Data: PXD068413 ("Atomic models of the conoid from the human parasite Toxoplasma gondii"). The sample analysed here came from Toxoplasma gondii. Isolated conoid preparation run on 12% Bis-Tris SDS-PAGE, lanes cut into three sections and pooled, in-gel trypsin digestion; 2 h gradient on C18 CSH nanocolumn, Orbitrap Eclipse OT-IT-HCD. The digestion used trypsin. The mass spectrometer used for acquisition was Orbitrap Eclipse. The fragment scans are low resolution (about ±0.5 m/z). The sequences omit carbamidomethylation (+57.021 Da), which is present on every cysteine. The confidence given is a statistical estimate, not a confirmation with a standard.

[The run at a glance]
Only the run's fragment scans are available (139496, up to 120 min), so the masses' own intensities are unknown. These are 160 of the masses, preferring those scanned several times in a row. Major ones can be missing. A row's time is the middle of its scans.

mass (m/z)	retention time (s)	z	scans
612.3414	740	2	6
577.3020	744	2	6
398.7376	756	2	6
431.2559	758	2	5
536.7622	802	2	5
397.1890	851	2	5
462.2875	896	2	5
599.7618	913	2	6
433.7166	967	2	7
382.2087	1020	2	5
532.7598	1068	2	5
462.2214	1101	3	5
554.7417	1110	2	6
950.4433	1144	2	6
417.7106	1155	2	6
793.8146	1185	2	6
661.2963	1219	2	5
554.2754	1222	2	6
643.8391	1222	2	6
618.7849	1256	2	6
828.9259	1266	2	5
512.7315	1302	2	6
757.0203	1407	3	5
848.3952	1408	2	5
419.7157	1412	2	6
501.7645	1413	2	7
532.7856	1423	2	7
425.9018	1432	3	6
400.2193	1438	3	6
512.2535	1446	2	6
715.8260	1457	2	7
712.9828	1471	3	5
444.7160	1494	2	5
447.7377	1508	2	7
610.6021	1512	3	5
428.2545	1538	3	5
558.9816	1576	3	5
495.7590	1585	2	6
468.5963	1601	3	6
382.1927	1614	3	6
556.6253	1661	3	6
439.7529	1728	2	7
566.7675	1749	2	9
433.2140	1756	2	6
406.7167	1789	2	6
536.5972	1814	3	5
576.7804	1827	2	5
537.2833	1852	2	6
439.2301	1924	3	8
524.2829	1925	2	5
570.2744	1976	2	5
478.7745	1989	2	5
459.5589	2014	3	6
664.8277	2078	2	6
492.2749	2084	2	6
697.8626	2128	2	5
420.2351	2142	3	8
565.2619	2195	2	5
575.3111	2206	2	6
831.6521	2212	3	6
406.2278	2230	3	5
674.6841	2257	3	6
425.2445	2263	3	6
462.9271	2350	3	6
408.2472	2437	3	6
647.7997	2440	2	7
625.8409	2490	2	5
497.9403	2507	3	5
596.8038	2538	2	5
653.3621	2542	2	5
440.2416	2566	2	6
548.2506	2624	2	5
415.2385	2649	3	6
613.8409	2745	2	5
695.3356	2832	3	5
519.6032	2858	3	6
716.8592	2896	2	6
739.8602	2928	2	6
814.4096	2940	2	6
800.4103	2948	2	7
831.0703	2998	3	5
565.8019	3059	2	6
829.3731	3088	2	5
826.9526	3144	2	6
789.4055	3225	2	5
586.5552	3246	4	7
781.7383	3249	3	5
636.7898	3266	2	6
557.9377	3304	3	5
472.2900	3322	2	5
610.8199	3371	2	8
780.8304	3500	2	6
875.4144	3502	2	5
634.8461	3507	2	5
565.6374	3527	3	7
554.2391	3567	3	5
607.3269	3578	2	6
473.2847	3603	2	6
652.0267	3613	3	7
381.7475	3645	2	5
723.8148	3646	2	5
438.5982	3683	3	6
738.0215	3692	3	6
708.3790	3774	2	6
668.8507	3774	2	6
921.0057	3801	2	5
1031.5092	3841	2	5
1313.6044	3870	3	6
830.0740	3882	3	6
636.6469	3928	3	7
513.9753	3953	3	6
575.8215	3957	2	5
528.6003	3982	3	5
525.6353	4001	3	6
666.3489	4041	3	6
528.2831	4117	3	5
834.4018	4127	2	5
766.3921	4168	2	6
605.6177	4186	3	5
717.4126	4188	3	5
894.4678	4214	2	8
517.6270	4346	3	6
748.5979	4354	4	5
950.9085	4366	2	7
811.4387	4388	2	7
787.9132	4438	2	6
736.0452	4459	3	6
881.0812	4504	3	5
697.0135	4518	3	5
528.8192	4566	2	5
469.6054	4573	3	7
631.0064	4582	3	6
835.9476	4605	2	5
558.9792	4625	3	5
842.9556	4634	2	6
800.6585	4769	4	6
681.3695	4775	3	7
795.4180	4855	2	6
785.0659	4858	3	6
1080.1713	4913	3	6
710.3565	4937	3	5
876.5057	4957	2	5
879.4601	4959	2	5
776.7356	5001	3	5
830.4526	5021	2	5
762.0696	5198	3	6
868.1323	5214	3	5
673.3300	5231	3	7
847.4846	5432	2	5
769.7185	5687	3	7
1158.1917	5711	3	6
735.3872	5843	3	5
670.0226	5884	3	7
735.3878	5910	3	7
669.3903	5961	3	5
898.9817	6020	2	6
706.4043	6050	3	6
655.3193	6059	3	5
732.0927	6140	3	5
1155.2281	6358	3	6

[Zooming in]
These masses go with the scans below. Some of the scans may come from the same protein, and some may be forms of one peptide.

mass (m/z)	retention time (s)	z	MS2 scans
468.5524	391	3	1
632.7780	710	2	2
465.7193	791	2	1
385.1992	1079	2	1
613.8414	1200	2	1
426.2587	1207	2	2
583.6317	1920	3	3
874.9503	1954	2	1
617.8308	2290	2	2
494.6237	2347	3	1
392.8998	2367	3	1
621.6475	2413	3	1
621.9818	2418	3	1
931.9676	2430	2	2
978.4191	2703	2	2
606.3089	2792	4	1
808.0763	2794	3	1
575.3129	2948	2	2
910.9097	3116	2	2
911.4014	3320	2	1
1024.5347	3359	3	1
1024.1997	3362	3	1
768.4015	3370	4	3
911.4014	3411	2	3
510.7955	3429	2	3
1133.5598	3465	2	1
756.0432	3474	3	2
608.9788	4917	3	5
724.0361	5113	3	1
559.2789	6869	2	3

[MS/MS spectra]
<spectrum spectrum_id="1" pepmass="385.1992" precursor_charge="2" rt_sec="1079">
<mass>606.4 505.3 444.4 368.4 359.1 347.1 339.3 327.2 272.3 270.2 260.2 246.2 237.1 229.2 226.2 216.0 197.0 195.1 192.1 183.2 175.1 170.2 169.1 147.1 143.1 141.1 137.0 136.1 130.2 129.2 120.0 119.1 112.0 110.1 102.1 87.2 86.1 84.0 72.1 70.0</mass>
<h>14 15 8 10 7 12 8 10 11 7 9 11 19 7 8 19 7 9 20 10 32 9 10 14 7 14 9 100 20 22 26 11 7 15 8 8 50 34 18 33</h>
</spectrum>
Fragment annotation: no ion series assigned
Interpretation: no peptide assigned

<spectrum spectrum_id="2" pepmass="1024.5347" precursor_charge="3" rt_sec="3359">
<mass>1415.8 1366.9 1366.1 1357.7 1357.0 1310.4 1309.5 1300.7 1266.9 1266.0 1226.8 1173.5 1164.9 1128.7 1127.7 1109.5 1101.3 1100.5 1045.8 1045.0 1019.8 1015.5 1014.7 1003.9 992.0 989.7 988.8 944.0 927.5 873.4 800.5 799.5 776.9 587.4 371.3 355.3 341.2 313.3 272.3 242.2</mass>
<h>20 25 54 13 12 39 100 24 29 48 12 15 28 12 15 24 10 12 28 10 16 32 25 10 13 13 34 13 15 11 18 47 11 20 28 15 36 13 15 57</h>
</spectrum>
Fragment annotation: [(242.2, "b3"), (272.3, "y2"), (313.3, "a4"), (341.2, "b4"), (371.3, "y3"), (587.4, "y5"), (799.5, "y7"), (800.5, "y7 M+1"), (873.4, "y24+++"), (927.5, "y8"), (944.0, "y26+++"), (988.8, "y18++"), (1014.7, "y9"), (1045.0, "y19++"), (1109.5, "y20++"), (1127.7, "y10"), (1128.7, "y10 M+1"), (1173.5, "y21++"), (1226.8, "y11"), (1266.0, "y23++"), (1309.5, "y24++"), (1366.1, "y25++")]
Interpretation: AAVVLSGQQQLGTCSTDKVLSKPDTDVPR picked at isotope +1
How sure: 0.80
Close rivals: AAVVLSGQQQ[Deamidated]LGTCSTDKVLSKPDTDVPR, 0.10; AAVVLSGQQ[Deamidated]QLGTCSTDKVLSKPDTDVPR, 0.05
Either deamidation, or the instrument picked a heavier isotope.
From: Uncharacterized protein (TGME49_255160, S8F0C2)

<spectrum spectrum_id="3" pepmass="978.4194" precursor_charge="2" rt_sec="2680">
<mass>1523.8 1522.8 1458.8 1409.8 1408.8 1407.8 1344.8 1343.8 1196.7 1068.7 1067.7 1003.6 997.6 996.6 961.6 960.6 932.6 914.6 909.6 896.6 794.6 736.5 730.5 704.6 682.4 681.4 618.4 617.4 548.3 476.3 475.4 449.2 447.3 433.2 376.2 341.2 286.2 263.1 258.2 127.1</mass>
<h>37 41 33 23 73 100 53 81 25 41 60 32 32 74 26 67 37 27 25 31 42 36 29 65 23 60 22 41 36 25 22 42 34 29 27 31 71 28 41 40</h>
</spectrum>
Fragment annotation: no ion series assigned
Interpretation: not identified

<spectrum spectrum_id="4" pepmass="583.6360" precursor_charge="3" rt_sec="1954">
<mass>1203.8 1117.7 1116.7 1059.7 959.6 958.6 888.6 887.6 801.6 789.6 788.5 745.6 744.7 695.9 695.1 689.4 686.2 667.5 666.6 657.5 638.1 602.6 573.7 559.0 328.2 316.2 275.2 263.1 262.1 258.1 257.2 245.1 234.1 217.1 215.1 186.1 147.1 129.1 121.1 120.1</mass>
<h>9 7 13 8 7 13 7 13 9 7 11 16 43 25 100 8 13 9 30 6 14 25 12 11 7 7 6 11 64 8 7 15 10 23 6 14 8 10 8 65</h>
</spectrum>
Fragment annotation: [(120.1, "imm. F"), (147.1, "y1"), (234.1, "a2"), (245.1, "b2-NH3"), (257.2, "y2-H2O"), (262.1, "b2"), (275.2, "y2"), (559.0, "y10++"), (602.6, "y11++"), (638.1, "y12++"), (657.5, "y13-H2O++"), (666.6, "y13++"), (686.2, "y14-H2O++"), (689.4, "y5"), (695.1, "y14++"), (744.7, "y15++"), (788.5, "y6"), (789.6, "y6 M+1"), (801.6, "y16++"), (887.6, "y7"), (888.6, "y7 M+1"), (958.6, "y8"), (959.6, "y8 M+1"), (1059.7, "y9"), (1116.7, "y10"), (1117.7, "y10 M+1"), (1203.8, "y11")]
Interpretation: FNVGGASGTAVVREEQK
How sure: 0.99
From: Uncharacterized protein (TGME49_255160, S8F0C2)

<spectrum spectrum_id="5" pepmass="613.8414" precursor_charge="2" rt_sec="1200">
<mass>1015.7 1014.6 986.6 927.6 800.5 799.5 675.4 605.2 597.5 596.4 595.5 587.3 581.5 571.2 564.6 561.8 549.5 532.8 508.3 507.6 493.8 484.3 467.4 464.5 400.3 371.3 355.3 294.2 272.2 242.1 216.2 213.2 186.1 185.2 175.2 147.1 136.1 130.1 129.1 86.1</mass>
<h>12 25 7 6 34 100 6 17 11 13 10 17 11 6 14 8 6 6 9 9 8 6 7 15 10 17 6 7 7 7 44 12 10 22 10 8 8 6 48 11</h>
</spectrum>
Fragment annotation: [(86.1, "imm. L/I"), (175.2, "y1"), (185.2, "a2"), (213.2, "b2"), (294.2, "y5++"), (371.3, "y3"), (400.3, "a4 or y7++"), (464.5, "y8++"), (564.6, "y10++"), (587.3, "y5"), (605.2, "parent-H2O++"), (799.5, "y7"), (800.5, "y7 M+1"), (1014.6, "y9"), (1015.7, "y9 M+1")]
Interpretation: VLSKPDTDVPR
How sure: 0.99
From: Uncharacterized protein (TGME49_255160, S8F0C2)

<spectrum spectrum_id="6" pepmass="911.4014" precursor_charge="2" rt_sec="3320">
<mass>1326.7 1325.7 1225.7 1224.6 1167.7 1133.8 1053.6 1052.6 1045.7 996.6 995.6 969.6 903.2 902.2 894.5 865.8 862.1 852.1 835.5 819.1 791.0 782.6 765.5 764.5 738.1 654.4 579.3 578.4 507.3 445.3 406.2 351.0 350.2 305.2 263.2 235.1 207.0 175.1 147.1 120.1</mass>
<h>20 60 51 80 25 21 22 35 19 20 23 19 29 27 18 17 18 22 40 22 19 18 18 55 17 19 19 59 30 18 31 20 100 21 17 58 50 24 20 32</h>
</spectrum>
Fragment annotation: [(120.1, "imm. F"), (147.1, "y1"), (207.0, "a2"), (235.1, "b2"), (305.2, "y3"), (350.2, "b3"), (406.2, "y4"), (507.3, "y5"), (578.4, "y6"), (579.3, "y6 M+1"), (654.4, "y14-H2O++"), (764.5, "y8"), (765.5, "y8 M+1"), (835.5, "y9"), (902.2, "parent-H2O++"), (969.6, "b9-H2O"), (995.6, "y10"), (1052.6, "y11"), (1053.6, "y11 M+1"), (1167.7, "y12"), (1224.6, "y13"), (1225.7, "y13 M+1"), (1325.7, "y14"), (1326.7, "y14 M+1")]
Interpretation: SFDFTGN[Deamidated]GCASVATTSAK
How sure: 0.98
From: Uncharacterized protein (TGME49_255160, S8F0C2)

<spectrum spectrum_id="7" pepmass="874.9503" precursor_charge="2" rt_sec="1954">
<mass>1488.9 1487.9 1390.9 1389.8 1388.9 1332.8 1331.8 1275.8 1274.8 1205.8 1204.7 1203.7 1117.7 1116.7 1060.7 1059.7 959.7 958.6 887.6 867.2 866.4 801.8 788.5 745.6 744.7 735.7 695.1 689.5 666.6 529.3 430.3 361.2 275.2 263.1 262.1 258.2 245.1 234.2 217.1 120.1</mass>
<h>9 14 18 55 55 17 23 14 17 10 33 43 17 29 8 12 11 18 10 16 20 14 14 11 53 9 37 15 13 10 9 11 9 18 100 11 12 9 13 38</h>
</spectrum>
Same neutral mass as scan 4, at another charge and at about the same time. Recurring here: scan 4's y8, y9, y10, y11, y13++, y14++, y15++ and y16++.
Fragment annotation: [(234.2, "a2"), (245.1, "b2-NH3"), (258.2, "y2-NH3"), (262.1, "b2"), (275.2, "y2"), (361.2, "b3"), (529.3, "b6-NH3"), (666.6, "y13++"), (689.5, "y5"), (695.1, "y14++"), (744.7, "y15++"), (788.5, "y6"), (801.8, "y16++"), (866.4, "parent-H2O++"), (887.6, "y7"), (958.6, "y8"), (959.7, "y8 M+1"), (1059.7, "y9"), (1116.7, "y10"), (1117.7, "y10 M+1"), (1203.7, "y11"), (1204.7, "y11 M+1"), (1274.8, "y12"), (1275.8, "y12 M+1"), (1331.8, "y13"), (1332.8, "y13 M+1"), (1388.9, "y14"), (1389.8, "y14 M+1"), (1487.9, "y15"), (1488.9, "y15 M+1")]
Interpretation: FNVGGASGTAVVREEQK
How sure: 0.99
From: Uncharacterized protein (TGME49_255160, S8F0C2)

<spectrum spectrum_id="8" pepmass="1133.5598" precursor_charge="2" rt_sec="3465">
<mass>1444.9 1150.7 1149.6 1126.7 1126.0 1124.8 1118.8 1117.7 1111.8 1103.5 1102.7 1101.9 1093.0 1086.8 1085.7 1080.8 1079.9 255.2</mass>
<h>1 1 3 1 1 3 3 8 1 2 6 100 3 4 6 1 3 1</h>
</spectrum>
Fragment annotation: [(1117.7, "b10"), (1118.8, "b10 M+1"), (1124.8, "parent-H2O++"), (1149.6, "y10"), (1150.7, "y10 M+1"), (1444.9, "b13")]
Interpretation: SQASIFVLRDPTEQSTSM[Oxidation]PR
How sure: 0.60
From: Uncharacterized protein (TGME49_255160, S8F0C2), if the peptide is right

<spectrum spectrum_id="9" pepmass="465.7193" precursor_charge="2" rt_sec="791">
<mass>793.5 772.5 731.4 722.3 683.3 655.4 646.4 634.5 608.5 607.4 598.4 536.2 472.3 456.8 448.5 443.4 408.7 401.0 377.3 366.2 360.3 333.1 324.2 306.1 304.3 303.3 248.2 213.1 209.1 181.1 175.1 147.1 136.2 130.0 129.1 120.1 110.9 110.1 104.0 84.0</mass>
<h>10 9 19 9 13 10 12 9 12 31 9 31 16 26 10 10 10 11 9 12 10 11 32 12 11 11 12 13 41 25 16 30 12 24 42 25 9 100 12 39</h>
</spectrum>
Fragment annotation: no ion series assigned
Interpretation: not identified

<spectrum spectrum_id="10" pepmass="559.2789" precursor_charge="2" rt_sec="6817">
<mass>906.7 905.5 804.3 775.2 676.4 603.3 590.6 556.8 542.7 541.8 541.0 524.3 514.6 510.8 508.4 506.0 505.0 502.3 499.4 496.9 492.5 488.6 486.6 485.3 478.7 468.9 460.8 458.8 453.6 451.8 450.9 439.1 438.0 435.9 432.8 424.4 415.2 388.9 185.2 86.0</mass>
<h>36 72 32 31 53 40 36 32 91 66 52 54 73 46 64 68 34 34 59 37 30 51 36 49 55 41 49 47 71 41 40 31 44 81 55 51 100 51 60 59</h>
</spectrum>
Fragment annotation: [(86.0, "imm. L/I"), (185.2, "a2"), (676.4, "y5"), (804.3, "y6"), (905.5, "y7")]
Interpretation: VLTQDEQER
How sure: 0.35
From: Myosin-A (O00934), if the peptide is right

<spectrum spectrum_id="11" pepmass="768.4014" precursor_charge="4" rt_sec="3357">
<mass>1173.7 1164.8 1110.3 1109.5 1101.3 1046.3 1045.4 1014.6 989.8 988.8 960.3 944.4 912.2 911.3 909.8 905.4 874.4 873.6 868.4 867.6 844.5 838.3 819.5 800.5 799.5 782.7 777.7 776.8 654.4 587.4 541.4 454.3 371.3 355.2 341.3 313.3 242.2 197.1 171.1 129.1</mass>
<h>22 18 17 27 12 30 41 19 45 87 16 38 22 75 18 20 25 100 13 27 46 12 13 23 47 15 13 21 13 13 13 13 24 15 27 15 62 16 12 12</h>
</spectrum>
Compared with scan 5, the neutral mass is about 1843.91 Da heavier. Shared peaks include scan 5's y3, y5, y7 and y9.
Fragment annotation: [(171.1, "b4++"), (242.2, "b3"), (313.3, "a4"), (341.3, "b4"), (371.3, "y3"), (454.3, "b5"), (541.4, "b6"), (587.4, "y5"), (782.7, "y21+++"), (799.5, "y7"), (800.5, "y7 M+1"), (844.5, "y23+++"), (873.6, "y24+++"), (909.8, "y16++"), (911.3, "y25+++"), (960.3, "y17++"), (988.8, "y18++"), (1014.6, "y9"), (1045.4, "y19++"), (1109.5, "y20++")]
Interpretation: AAVVLSGQQQLGTCSTDKVLSKPDTDVPR
How sure: 0.99
From: Uncharacterized protein (TGME49_255160, S8F0C2)

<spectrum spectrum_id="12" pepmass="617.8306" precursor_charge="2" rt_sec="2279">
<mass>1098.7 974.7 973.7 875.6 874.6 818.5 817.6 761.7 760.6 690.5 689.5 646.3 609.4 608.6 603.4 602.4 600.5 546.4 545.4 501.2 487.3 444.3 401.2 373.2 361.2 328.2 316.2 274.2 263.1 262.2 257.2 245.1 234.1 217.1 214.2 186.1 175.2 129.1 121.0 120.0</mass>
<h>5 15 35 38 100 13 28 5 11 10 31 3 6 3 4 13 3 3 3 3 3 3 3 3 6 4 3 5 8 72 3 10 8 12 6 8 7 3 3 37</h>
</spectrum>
Compared with scan 7, the neutral mass is about 514.24 Da lighter. The peaks in common include that scan's b2 and b3. Shifted by that mass: that scan's y5 to 175.2 (y1 here), y6 to 274.2 (y2 here), y7 to 373.2 (y3 here), y8 to 444.3 (y4 here), y9 to 545.4 (y5 here).
Fragment annotation: [(175.2, "y1"), (234.1, "a2"), (245.1, "b2-NH3"), (257.2, "y2-NH3"), (262.2, "b2"), (274.2, "y2"), (361.2, "b3"), (373.2, "y3"), (401.2, "b4-NH3"), (444.3, "y4"), (487.3, "y11++"), (545.4, "y5"), (602.4, "y6"), (603.4, "y6 M+1"), (689.5, "y7"), (760.6, "y8"), (761.7, "y8 M+1"), (817.6, "y9"), (818.5, "y9 M+1"), (874.6, "y10"), (875.6, "y10 M+1"), (973.7, "y11"), (974.7, "y11 M+1")]
Interpretation: FNVGGASGTAVVR
How sure: 0.99
From: Uncharacterized protein (TGME49_255160, S8F0C2)

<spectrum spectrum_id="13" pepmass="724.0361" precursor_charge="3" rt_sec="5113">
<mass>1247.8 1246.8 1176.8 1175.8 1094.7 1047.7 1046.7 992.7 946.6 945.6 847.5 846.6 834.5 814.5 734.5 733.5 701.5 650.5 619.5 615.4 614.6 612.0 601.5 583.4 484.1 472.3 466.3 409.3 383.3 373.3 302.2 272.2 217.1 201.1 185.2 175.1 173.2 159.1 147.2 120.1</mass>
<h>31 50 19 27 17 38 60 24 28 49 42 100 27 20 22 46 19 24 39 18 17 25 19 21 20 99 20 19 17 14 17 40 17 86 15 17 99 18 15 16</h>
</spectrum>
Fragment annotation: [(120.1, "imm. F"), (175.1, "y1"), (217.1, "b2"), (409.3, "y3"), (472.3, "b5"), (601.5, "b6-H2O"), (619.5, "b6"), (650.5, "y6"), (1094.7, "y10")]
Interpretation: SETGPFSVLASPEAFGALPHR
How sure: 0.90
From: Uncharacterized protein (TGME49_252230, S8GJ57)

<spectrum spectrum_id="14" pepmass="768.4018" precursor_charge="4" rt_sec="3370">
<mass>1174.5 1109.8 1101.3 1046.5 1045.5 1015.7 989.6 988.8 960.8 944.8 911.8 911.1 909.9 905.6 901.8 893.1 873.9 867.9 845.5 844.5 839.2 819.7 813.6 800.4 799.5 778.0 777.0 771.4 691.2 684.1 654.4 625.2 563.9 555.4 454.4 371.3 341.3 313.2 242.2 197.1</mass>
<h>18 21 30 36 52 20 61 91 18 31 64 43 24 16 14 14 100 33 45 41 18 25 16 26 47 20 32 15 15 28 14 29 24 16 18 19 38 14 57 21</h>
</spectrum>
Same precursor as scan 11 and at about the same time. Recurring here: that scan's b5, y3, y7, y16++, y18++, y19++, y23+++ and y25+++.
Fragment annotation: [(242.2, "b3"), (313.2, "a4"), (341.3, "b4"), (371.3, "y3"), (454.4, "b5"), (799.5, "y7"), (800.4, "y7 M+1"), (844.5, "y23+++"), (909.9, "y16++"), (911.1, "y25+++"), (988.8, "y18++"), (1045.5, "y19++")]
Interpretation: AAVVLSGQQQLGTCSTDKVLSKPDTDVPR
How sure: 0.90
From: Uncharacterized protein (TGME49_255160, S8F0C2)

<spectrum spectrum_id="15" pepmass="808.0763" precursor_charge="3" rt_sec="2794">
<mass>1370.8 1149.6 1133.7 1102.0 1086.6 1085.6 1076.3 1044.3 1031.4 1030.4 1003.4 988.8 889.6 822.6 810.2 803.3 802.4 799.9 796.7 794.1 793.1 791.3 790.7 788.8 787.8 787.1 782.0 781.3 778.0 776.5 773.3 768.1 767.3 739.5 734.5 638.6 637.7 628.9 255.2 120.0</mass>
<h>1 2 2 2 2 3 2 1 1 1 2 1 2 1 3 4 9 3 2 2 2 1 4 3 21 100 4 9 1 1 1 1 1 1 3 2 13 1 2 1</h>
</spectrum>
Fragment annotation: no ion series assigned
Interpretation: unidentified

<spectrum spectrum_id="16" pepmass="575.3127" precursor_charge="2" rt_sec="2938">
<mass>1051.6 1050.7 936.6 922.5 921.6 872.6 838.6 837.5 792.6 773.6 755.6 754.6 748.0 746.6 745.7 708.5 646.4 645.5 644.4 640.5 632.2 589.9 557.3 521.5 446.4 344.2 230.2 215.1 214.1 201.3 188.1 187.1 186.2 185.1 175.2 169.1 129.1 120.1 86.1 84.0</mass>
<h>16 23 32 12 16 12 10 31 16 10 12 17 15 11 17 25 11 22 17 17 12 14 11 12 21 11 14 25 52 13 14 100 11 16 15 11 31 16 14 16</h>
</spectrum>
Fragment annotation: [(86.1, "imm. L/I"), (129.1, "y1-H2O"), (214.1, "b2"), (708.5, "y6"), (837.5, "y7"), (838.6, "y7 M+1"), (936.6, "y8"), (1050.7, "y9"), (1051.6, "y9 M+1")]
Interpretation: VNVESTLM[Oxidation]LK
How sure: 0.90
From: Uncharacterized protein (TGME49_255160, S8F0C2)

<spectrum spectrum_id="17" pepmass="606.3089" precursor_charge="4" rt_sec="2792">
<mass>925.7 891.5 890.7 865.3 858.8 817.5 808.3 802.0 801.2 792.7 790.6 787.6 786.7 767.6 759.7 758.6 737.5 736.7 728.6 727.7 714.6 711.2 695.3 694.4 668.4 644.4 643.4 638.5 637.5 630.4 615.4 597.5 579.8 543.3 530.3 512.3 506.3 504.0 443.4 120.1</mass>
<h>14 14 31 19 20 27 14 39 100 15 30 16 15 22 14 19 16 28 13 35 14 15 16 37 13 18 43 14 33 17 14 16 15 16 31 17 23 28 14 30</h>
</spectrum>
Fragment annotation: [(120.1, "imm. F"), (443.4, "b4"), (506.3, "y4"), (512.3, "b5-H2O"), (530.3, "b5"), (579.8, "b10++"), (615.4, "a6"), (637.5, "b11++"), (643.4, "b6"), (644.4, "b6 M+1"), (694.4, "y6"), (695.3, "y6 M+1"), (711.2, "y12++"), (736.7, "b13++"), (758.6, "y13-H2O++"), (767.6, "y13++"), (790.6, "b7"), (801.2, "b14++"), (865.3, "b15++"), (890.7, "y15++")]
Interpretation: RSQASIFVLRDPTEQSTSM[Oxidation]PR
How sure: 0.99
From: Uncharacterized protein (TGME49_255160, S8F0C2)

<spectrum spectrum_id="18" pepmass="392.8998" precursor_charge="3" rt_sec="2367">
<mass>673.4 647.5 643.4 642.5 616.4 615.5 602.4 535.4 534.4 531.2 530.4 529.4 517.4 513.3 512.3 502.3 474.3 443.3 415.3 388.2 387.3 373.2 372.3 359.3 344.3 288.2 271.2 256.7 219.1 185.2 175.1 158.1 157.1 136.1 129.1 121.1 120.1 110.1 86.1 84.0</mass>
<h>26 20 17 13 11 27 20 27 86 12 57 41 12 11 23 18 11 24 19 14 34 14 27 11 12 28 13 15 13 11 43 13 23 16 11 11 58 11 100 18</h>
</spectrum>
Compared with scan 17, the neutral mass is about 1245.53 Da lighter. Recurring here: that scan's b4, b5 and b6.
Fragment annotation: [(86.1, "imm. L/I"), (120.1, "imm. F"), (129.1, "a1"), (157.1, "y1-H2O"), (175.1, "y1"), (256.7, "b5-H2O++"), (271.2, "y2-NH3"), (288.2, "y2"), (344.3, "a3"), (372.3, "b3"), (387.3, "y3"), (443.3, "b4"), (512.3, "b5-H2O"), (530.4, "b5"), (531.2, "b5 M+1"), (534.4, "y4"), (535.4, "y4 M+1"), (643.4, "b6"), (647.5, "y5")]
Interpretation: RSQASIFVLR
How sure: 0.99
From: Uncharacterized protein (TGME49_255160, S8F0C2)

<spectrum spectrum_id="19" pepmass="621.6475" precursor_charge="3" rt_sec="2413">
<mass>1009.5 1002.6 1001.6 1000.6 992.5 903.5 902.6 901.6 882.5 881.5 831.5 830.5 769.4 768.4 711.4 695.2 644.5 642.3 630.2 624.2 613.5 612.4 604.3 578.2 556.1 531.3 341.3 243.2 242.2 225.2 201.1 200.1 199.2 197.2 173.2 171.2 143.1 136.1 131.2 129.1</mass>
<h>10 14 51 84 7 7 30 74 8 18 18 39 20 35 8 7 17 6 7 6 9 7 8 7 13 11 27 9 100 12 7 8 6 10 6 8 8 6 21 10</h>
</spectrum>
Relative to scan 11, this peptide measures about 1207.66 Da lighter. Shared peaks include scan 11's b3, b4 and b4++.
Fragment annotation: [(129.1, "y1-H2O"), (143.1, "b2"), (171.2, "b4++"), (242.2, "b3"), (341.3, "b4"), (711.4, "y6"), (768.4, "y7"), (769.4, "y7 M+1"), (881.5, "y8"), (882.5, "y8 M+1"), (992.5, "y9-NH3"), (1009.5, "y9")]
Interpretation: AAVVLSGQQQLGTCSTDK
How sure: 0.99
From: Uncharacterized protein (TGME49_255160, S8F0C2)

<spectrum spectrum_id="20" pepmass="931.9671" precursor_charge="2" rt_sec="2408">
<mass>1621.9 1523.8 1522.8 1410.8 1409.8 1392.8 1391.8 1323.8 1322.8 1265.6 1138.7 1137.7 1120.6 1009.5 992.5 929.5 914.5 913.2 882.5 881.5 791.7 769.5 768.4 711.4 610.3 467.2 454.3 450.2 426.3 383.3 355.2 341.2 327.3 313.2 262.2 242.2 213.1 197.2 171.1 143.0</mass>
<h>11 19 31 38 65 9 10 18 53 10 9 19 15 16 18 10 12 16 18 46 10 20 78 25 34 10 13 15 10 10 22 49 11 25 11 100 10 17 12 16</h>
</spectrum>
The same neutral mass as scan 19, in a different charge state and at about the same time. Recurring here: that scan's b2, b3, b4, y6, y7, y8 and y9.
Fragment annotation: [(143.0, "b2"), (242.2, "b3"), (262.2, "y2"), (313.2, "a4"), (341.2, "b4"), (450.2, "y4"), (454.3, "b5"), (610.3, "y5"), (711.4, "y6"), (768.4, "y7"), (769.5, "y7 M+1"), (881.5, "y8"), (882.5, "y8 M+1"), (992.5, "y9-NH3"), (1009.5, "y9"), (1120.6, "y10-NH3"), (1137.7, "y10"), (1138.7, "y10 M+1"), (1265.6, "y11"), (1322.8, "y12"), (1323.8, "y12 M+1"), (1409.8, "y13"), (1410.8, "y13 M+1"), (1522.8, "y14"), (1523.8, "y14 M+1"), (1621.9, "y15")]
Interpretation: AAVVLSGQQQLGTCSTDK
How sure: 0.99
From: Uncharacterized protein (TGME49_255160, S8F0C2)

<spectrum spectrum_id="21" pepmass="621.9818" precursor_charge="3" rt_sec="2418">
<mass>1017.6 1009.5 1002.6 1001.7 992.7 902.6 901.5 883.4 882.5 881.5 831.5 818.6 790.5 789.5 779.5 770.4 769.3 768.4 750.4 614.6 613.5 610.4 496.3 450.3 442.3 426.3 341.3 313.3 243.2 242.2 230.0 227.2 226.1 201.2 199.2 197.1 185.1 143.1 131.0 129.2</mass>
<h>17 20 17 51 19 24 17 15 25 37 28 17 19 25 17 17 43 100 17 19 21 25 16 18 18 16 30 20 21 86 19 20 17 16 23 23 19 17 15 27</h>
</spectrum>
Fragment annotation: [(129.2, "y1-H2O"), (143.1, "b2"), (242.2, "b3"), (313.3, "a4"), (341.3, "b4"), (450.3, "y4"), (496.3, "y9-H2O++"), (610.4, "y5"), (750.4, "y7-H2O"), (768.4, "y7"), (769.3, "y7 M+1"), (881.5, "y8"), (882.5, "y8 M+1"), (1009.5, "y9")]
Interpretation: AAVVLSGQQQLGTCSTDK picked at isotope +1
How sure: 0.90
From: Uncharacterized protein (TGME49_255160, S8F0C2)

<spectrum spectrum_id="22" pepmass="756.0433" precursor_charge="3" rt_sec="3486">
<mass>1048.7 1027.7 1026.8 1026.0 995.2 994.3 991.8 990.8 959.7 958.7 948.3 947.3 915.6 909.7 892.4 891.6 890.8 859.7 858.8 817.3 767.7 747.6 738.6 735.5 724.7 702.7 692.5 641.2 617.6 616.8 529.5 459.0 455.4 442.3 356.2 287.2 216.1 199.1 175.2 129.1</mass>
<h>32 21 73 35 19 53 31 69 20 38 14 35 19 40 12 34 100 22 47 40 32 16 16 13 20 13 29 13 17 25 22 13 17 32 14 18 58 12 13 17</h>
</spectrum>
Compared with scan 17, this peptide measures about 156.10 Da lighter. Shared peaks include scan 17's y13++ and y15++. Moved by the same mass: scan 17's b4 to 287.2 (b3 here).
Fragment annotation: [(175.2, "y1"), (199.1, "b2-NH3"), (216.1, "b2"), (287.2, "b3"), (356.2, "b4-H2O"), (767.7, "y13++"), (817.3, "y14++"), (890.8, "y15++"), (915.6, "b17-H2O++"), (947.3, "y16++"), (990.8, "y17++"), (1026.0, "y18++")]
Interpretation: SQASIFVLRDPTEQSTSM[Oxidation]PR
How sure: 0.90
From: Uncharacterized protein (TGME49_255160, S8F0C2)

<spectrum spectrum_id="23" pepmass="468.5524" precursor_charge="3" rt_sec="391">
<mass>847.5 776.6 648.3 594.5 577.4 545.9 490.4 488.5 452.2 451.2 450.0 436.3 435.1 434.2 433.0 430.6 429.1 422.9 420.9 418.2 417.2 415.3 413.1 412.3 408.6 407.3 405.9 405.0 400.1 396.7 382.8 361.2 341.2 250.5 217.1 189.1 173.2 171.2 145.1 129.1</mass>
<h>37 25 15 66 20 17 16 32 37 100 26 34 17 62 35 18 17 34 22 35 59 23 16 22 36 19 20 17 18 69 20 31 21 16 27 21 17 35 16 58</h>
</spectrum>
Fragment annotation: [(189.1, "a2"), (217.1, "b2"), (361.2, "y3"), (396.7, "y11+++"), (415.3, "y8-H2O++"), (429.1, "b4 or y12-H2O+++"), (488.5, "y9++"), (490.4, "y4"), (545.9, "y10++"), (577.4, "y5"), (594.5, "y11++"), (648.3, "y6"), (776.6, "y7"), (847.5, "y8")]
Interpretation: TDPDKAQASEEGR
How sure: 0.99
From: Transmembrane protein (TGRH88_045940, A0A7J6K0G5)

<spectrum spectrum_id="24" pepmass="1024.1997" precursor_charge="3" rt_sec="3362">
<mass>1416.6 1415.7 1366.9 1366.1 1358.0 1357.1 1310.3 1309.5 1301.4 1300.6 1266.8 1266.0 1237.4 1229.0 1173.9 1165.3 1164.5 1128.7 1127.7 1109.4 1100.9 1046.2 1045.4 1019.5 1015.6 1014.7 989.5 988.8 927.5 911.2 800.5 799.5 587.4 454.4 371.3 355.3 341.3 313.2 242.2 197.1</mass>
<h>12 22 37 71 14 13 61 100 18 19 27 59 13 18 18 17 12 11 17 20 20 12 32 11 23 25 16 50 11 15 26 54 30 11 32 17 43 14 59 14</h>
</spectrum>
Same neutral mass as scan 11, in a different charge state and at about the same time. Recurring here: scan 11's y3, y5, y7, y9, y18++, y19++, y20++ and y25+++.
Fragment annotation: [(242.2, "b3"), (313.2, "a4"), (341.3, "b4"), (371.3, "y3"), (454.4, "b5"), (587.4, "y5"), (799.5, "y7"), (800.5, "y7 M+1"), (911.2, "y25+++"), (927.5, "y8"), (988.8, "y18++"), (1014.7, "y9"), (1045.4, "y19++"), (1109.4, "y20++"), (1127.7, "y10"), (1128.7, "y10 M+1"), (1237.4, "y22++"), (1266.0, "y23++"), (1309.5, "y24++"), (1366.1, "y25++")]
Interpretation: AAVVLSGQQQLGTCSTDKVLSKPDTDVPR
How sure: 0.99
From: Uncharacterized protein (TGME49_255160, S8F0C2)

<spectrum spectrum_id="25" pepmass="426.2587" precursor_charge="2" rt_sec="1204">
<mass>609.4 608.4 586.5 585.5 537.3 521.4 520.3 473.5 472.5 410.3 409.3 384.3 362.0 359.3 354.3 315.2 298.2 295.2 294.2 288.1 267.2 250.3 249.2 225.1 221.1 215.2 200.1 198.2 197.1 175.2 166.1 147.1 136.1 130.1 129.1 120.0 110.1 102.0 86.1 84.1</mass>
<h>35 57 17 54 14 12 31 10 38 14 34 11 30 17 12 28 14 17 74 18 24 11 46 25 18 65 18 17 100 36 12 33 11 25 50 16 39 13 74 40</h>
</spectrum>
Fragment annotation: [(86.1, "imm. L/I"), (102.0, "a1"), (110.1, "imm. H"), (175.2, "y1"), (249.2, "b2-H2O"), (267.2, "b2"), (359.3, "y3"), (362.0, "y6++"), (472.5, "y4"), (473.5, "y4 M+1"), (585.5, "y5"), (586.5, "y5 M+1")]
Interpretation: EHLLLAR
How sure: 0.95

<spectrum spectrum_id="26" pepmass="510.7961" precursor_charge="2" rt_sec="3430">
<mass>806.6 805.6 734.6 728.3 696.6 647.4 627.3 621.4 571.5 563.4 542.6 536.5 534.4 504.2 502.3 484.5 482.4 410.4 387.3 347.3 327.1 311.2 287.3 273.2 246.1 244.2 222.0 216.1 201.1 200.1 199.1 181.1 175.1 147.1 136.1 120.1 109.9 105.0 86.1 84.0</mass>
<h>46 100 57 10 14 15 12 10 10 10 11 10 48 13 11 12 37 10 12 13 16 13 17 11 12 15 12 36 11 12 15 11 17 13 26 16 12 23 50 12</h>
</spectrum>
Relative to scan 18, this peptide measures about 156.10 Da lighter. Recurring here: scan 18's y1, y3, y4 and y5. Shifted by that mass: scan 18's b3 to 216.1 (b2 here), b4 to 287.3 (b3 here).
Fragment annotation: [(86.1, "imm. L/I"), (120.1, "imm. F"), (175.1, "y1"), (199.1, "b2-NH3"), (216.1, "b2"), (287.3, "b3"), (387.3, "y3"), (534.4, "y4"), (647.4, "y5"), (734.6, "y6"), (805.6, "y7"), (806.6, "y7 M+1")]
Interpretation: SQASIFVLR
How sure: 0.99
From: Uncharacterized protein (TGME49_255160, S8F0C2)

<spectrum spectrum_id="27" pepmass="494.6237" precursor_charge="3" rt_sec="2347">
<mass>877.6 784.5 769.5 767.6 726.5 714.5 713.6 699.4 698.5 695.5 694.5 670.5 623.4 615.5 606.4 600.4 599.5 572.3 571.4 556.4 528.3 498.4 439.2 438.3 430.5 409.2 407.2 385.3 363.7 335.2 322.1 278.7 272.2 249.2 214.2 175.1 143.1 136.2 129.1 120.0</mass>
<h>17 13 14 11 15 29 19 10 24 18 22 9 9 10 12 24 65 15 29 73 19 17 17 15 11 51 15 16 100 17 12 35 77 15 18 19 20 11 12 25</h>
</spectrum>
Fragment annotation: [(129.1, "a1"), (175.1, "y1"), (272.2, "y2"), (385.3, "y3"), (498.4, "y4"), (528.3, "b5"), (599.5, "y5"), (600.4, "y5 M+1"), (698.5, "b7"), (699.4, "b7 M+1"), (713.6, "y6"), (769.5, "b8"), (784.5, "y7")]
Interpretation: RANSVAVANTIIPR
How sure: 0.99
From: Transmembrane protein (TGRH88_045940, A0A7J6K0G5)

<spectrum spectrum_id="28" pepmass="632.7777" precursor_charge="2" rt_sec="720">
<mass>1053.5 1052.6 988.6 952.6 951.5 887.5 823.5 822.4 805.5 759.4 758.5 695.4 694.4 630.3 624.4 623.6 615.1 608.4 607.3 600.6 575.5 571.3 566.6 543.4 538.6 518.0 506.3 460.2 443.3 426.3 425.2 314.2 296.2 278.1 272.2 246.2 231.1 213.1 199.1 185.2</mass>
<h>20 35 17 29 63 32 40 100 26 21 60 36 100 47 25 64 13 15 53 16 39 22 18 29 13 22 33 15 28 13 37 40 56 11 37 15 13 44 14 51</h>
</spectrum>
Fragment annotation: [(185.2, "a2"), (213.1, "b2"), (272.2, "y2"), (296.2, "b3-H2O"), (314.2, "b3"), (425.2, "b4-H2O"), (426.3, "b4-H2O M+1"), (443.3, "b4"), (506.3, "y4"), (518.0, "y9-H2O++"), (566.6, "y10-H2O++"), (571.3, "b5"), (575.5, "y10++"), (607.3, "y5"), (608.4, "y5 M+1"), (623.6, "parent-H2O++"), (694.4, "y6"), (695.4, "y6 M+1"), (822.4, "y7"), (823.5, "y7 M+1"), (951.5, "y8"), (952.6, "y8 M+1"), (1052.6, "y9"), (1053.5, "y9 M+1")]
Interpretation: DPTEQSTSM[Oxidation]PR
How sure: 0.99
From: Uncharacterized protein (TGME49_255160, S8F0C2)

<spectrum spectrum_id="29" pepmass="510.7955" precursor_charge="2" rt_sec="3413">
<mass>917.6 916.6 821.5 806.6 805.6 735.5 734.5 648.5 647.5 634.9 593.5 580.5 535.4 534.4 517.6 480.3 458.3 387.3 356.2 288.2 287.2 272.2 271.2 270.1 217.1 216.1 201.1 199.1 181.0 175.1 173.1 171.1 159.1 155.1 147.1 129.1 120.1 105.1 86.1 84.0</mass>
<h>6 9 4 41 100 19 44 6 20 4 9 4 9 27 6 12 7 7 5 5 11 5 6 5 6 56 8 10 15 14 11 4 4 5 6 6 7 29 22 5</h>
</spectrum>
Same precursor as scan 26 and at about the same time. Shared peaks include that scan's b2, b3, y1, y3, y4, y5, y6 and y7.
Fragment annotation: [(86.1, "imm. L/I"), (120.1, "imm. F"), (175.1, "y1"), (199.1, "b2-NH3"), (216.1, "b2"), (270.1, "b3-NH3"), (271.2, "y2-NH3"), (287.2, "b3"), (288.2, "y2"), (356.2, "b4-H2O"), (387.3, "y3"), (458.3, "y8-H2O++"), (534.4, "y4"), (535.4, "y4 M+1"), (647.5, "y5"), (648.5, "y5 M+1"), (734.5, "y6"), (735.5, "y6 M+1"), (805.6, "y7"), (806.6, "y7 M+1"), (916.6, "y8-NH3"), (917.6, "y8-NH3 M+1")]
Interpretation: SQASIFVLR
How sure: 0.99
From: Uncharacterized protein (TGME49_255160, S8F0C2)

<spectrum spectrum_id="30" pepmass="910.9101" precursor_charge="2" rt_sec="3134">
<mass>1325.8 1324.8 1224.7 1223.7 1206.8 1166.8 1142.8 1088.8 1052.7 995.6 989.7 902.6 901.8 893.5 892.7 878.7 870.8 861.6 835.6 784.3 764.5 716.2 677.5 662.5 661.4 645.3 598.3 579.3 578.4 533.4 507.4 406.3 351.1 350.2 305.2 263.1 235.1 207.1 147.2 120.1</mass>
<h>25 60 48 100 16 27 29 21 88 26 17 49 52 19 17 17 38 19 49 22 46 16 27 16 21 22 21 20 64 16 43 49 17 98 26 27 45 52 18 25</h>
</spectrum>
Against scan 6, the neutral mass is about 0.98 Da lighter. Recurring here: that scan's y3, y4, y5, y6, y8, y9, y10 and y11.
Fragment annotation: [(120.1, "imm. F"), (147.2, "y1"), (207.1, "a2"), (235.1, "b2"), (305.2, "y3"), (350.2, "b3"), (351.1, "b3 M+1"), (406.3, "y4"), (507.4, "y5"), (578.4, "y6"), (579.3, "y6 M+1"), (598.3, "b5"), (677.5, "y7"), (764.5, "y8"), (835.6, "y9"), (901.8, "parent-H2O++"), (995.6, "y10"), (1052.7, "y11"), (1166.8, "y12"), (1223.7, "y13"), (1224.7, "y13 M+1"), (1324.8, "y14"), (1325.8, "y14 M+1")]
Interpretation: SFDFTGNGCASVATTSAK
How sure: 0.99
From: Uncharacterized protein (TGME49_255160, S8F0C2)

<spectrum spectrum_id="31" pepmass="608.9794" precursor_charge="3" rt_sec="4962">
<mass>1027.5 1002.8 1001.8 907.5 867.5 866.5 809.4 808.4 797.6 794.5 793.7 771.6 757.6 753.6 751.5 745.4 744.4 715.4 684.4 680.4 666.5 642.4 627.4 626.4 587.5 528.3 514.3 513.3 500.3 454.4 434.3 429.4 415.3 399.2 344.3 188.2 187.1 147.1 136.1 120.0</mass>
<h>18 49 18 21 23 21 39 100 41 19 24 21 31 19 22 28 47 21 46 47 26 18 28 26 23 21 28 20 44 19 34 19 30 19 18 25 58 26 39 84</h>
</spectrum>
Fragment annotation: [(136.1, "imm. Y"), (147.1, "y1"), (399.2, "b7++"), (500.3, "b4"), (514.3, "y8++"), (666.5, "b6-H2O"), (680.4, "y5"), (684.4, "b6"), (793.7, "y6"), (797.6, "b7"), (866.5, "b8-H2O"), (1027.5, "y8")]
Interpretation: DRDLPSLSM[Oxidation]LYEQLK picked at isotope +1
How sure: 0.95
From: Transmembrane protein (TGRH88_045940, A0A7J6K0G5)

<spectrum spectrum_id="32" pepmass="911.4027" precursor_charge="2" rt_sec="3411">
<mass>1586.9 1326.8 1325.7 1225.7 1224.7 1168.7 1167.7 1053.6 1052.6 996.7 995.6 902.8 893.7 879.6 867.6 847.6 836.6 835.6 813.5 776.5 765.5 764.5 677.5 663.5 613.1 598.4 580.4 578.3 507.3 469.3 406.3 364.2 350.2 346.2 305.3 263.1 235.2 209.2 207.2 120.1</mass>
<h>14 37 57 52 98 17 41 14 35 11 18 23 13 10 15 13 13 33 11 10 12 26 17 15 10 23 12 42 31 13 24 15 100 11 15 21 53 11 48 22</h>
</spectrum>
Same precursor as scan 6, but 2 min later. Shared peaks include scan 6's y6, y8, y9, y10, y11, y12, y13 and y14.
Fragment annotation: [(120.1, "imm. F"), (207.2, "a2"), (235.2, "b2"), (305.3, "y3"), (350.2, "b3"), (406.3, "y4"), (469.3, "a4"), (507.3, "y5"), (578.3, "y6"), (580.4, "b5-H2O"), (598.4, "b5"), (613.1, "y13++"), (663.5, "y14++"), (677.5, "y7"), (764.5, "y8"), (765.5, "y8 M+1"), (835.6, "y9"), (836.6, "y9 M+1"), (902.8, "parent-H2O++"), (995.6, "y10"), (996.7, "y10 M+1"), (1052.6, "y11"), (1053.6, "y11 M+1"), (1167.7, "y12"), (1168.7, "y12 M+1"), (1224.7, "y13"), (1225.7, "y13 M+1"), (1325.7, "y14"), (1326.8, "y14 M+1")]
Interpretation: SFDFTGN[Deamidated]GCASVATTSAK
How sure: 0.95
From: Uncharacterized protein (TGME49_255160, S8F0C2)

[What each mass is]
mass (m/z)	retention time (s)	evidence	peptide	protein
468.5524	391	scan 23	TDPDKAQASEEGR	Transmembrane protein (A0A7J6K0G5)
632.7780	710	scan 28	DPTEQSTSM[Oxidation]PR	Uncharacterized protein (S8F0C2)
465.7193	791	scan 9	not assigned	-
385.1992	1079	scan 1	not assigned	-
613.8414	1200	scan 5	VLSKPDTDVPR	Uncharacterized protein (S8F0C2)
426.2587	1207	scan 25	EHLLLAR	-
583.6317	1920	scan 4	FNVGGASGTAVVREEQK	Uncharacterized protein (S8F0C2)
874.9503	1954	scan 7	FNVGGASGTAVVREEQK	Uncharacterized protein (S8F0C2)
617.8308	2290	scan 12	FNVGGASGTAVVR	Uncharacterized protein (S8F0C2)
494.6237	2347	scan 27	RANSVAVANTIIPR	Transmembrane protein (A0A7J6K0G5)
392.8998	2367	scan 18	RSQASIFVLR	Uncharacterized protein (S8F0C2)
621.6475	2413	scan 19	AAVVLSGQQQLGTCSTDK	Uncharacterized protein (S8F0C2)
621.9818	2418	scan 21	AAVVLSGQQQLGTCSTDK picked at isotope +1	Uncharacterized protein (S8F0C2)
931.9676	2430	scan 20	AAVVLSGQQQLGTCSTDK	Uncharacterized protein (S8F0C2)
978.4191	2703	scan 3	not assigned	-
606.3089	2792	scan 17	RSQASIFVLRDPTEQSTSM[Oxidation]PR	Uncharacterized protein (S8F0C2)
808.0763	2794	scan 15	not assigned	-
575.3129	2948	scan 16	VNVESTLM[Oxidation]LK	Uncharacterized protein (S8F0C2)
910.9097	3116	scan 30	SFDFTGNGCASVATTSAK	Uncharacterized protein (S8F0C2)
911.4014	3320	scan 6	SFDFTGN[Deamidated]GCASVATTSAK	Uncharacterized protein (S8F0C2)
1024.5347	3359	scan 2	AAVVLSGQQQLGTCSTDKVLSKPDTDVPR picked at isotope +1 (uncertain)	Uncharacterized protein (S8F0C2)
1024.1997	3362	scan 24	AAVVLSGQQQLGTCSTDKVLSKPDTDVPR	Uncharacterized protein (S8F0C2)
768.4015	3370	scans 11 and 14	AAVVLSGQQQLGTCSTDKVLSKPDTDVPR	Uncharacterized protein (S8F0C2)
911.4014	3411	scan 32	SFDFTGN[Deamidated]GCASVATTSAK	Uncharacterized protein (S8F0C2)
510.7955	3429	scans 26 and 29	SQASIFVLR	Uncharacterized protein (S8F0C2)
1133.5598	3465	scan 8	SQASIFVLRDPTEQSTSM[Oxidation]PR (uncertain)	Uncharacterized protein (S8F0C2), if the peptide is right
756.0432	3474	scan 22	SQASIFVLRDPTEQSTSM[Oxidation]PR	Uncharacterized protein (S8F0C2)
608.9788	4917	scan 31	DRDLPSLSM[Oxidation]LYEQLK picked at isotope +1	Transmembrane protein (A0A7J6K0G5)
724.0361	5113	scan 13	SETGPFSVLASPEAFGALPHR	Uncharacterized protein (S8GJ57)
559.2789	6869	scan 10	VLTQDEQER (only a guess)	Myosin-A (O00934), if the peptide is right

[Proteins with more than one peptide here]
- Scans 2, 4, 5, 6, 7, 11, 12, 14, 16, 17, 18, 19, 20, 21, 22, 24, 26, 28, 29, 30 and 32: 12 peptides of Uncharacterized protein (TGME49_255160, S8F0C2). These scans cover residues 261-277, 344-353, 375-392, 395-415 and 423-451 of its 1159 residues. Scan 8 may belong here too.
- Scans 23, 27 and 31: 3 peptides of Transmembrane protein (TGRH88_045940, A0A7J6K0G5). These scans cover residues 67-80, 247-259 and 297-311 of its 378 residues.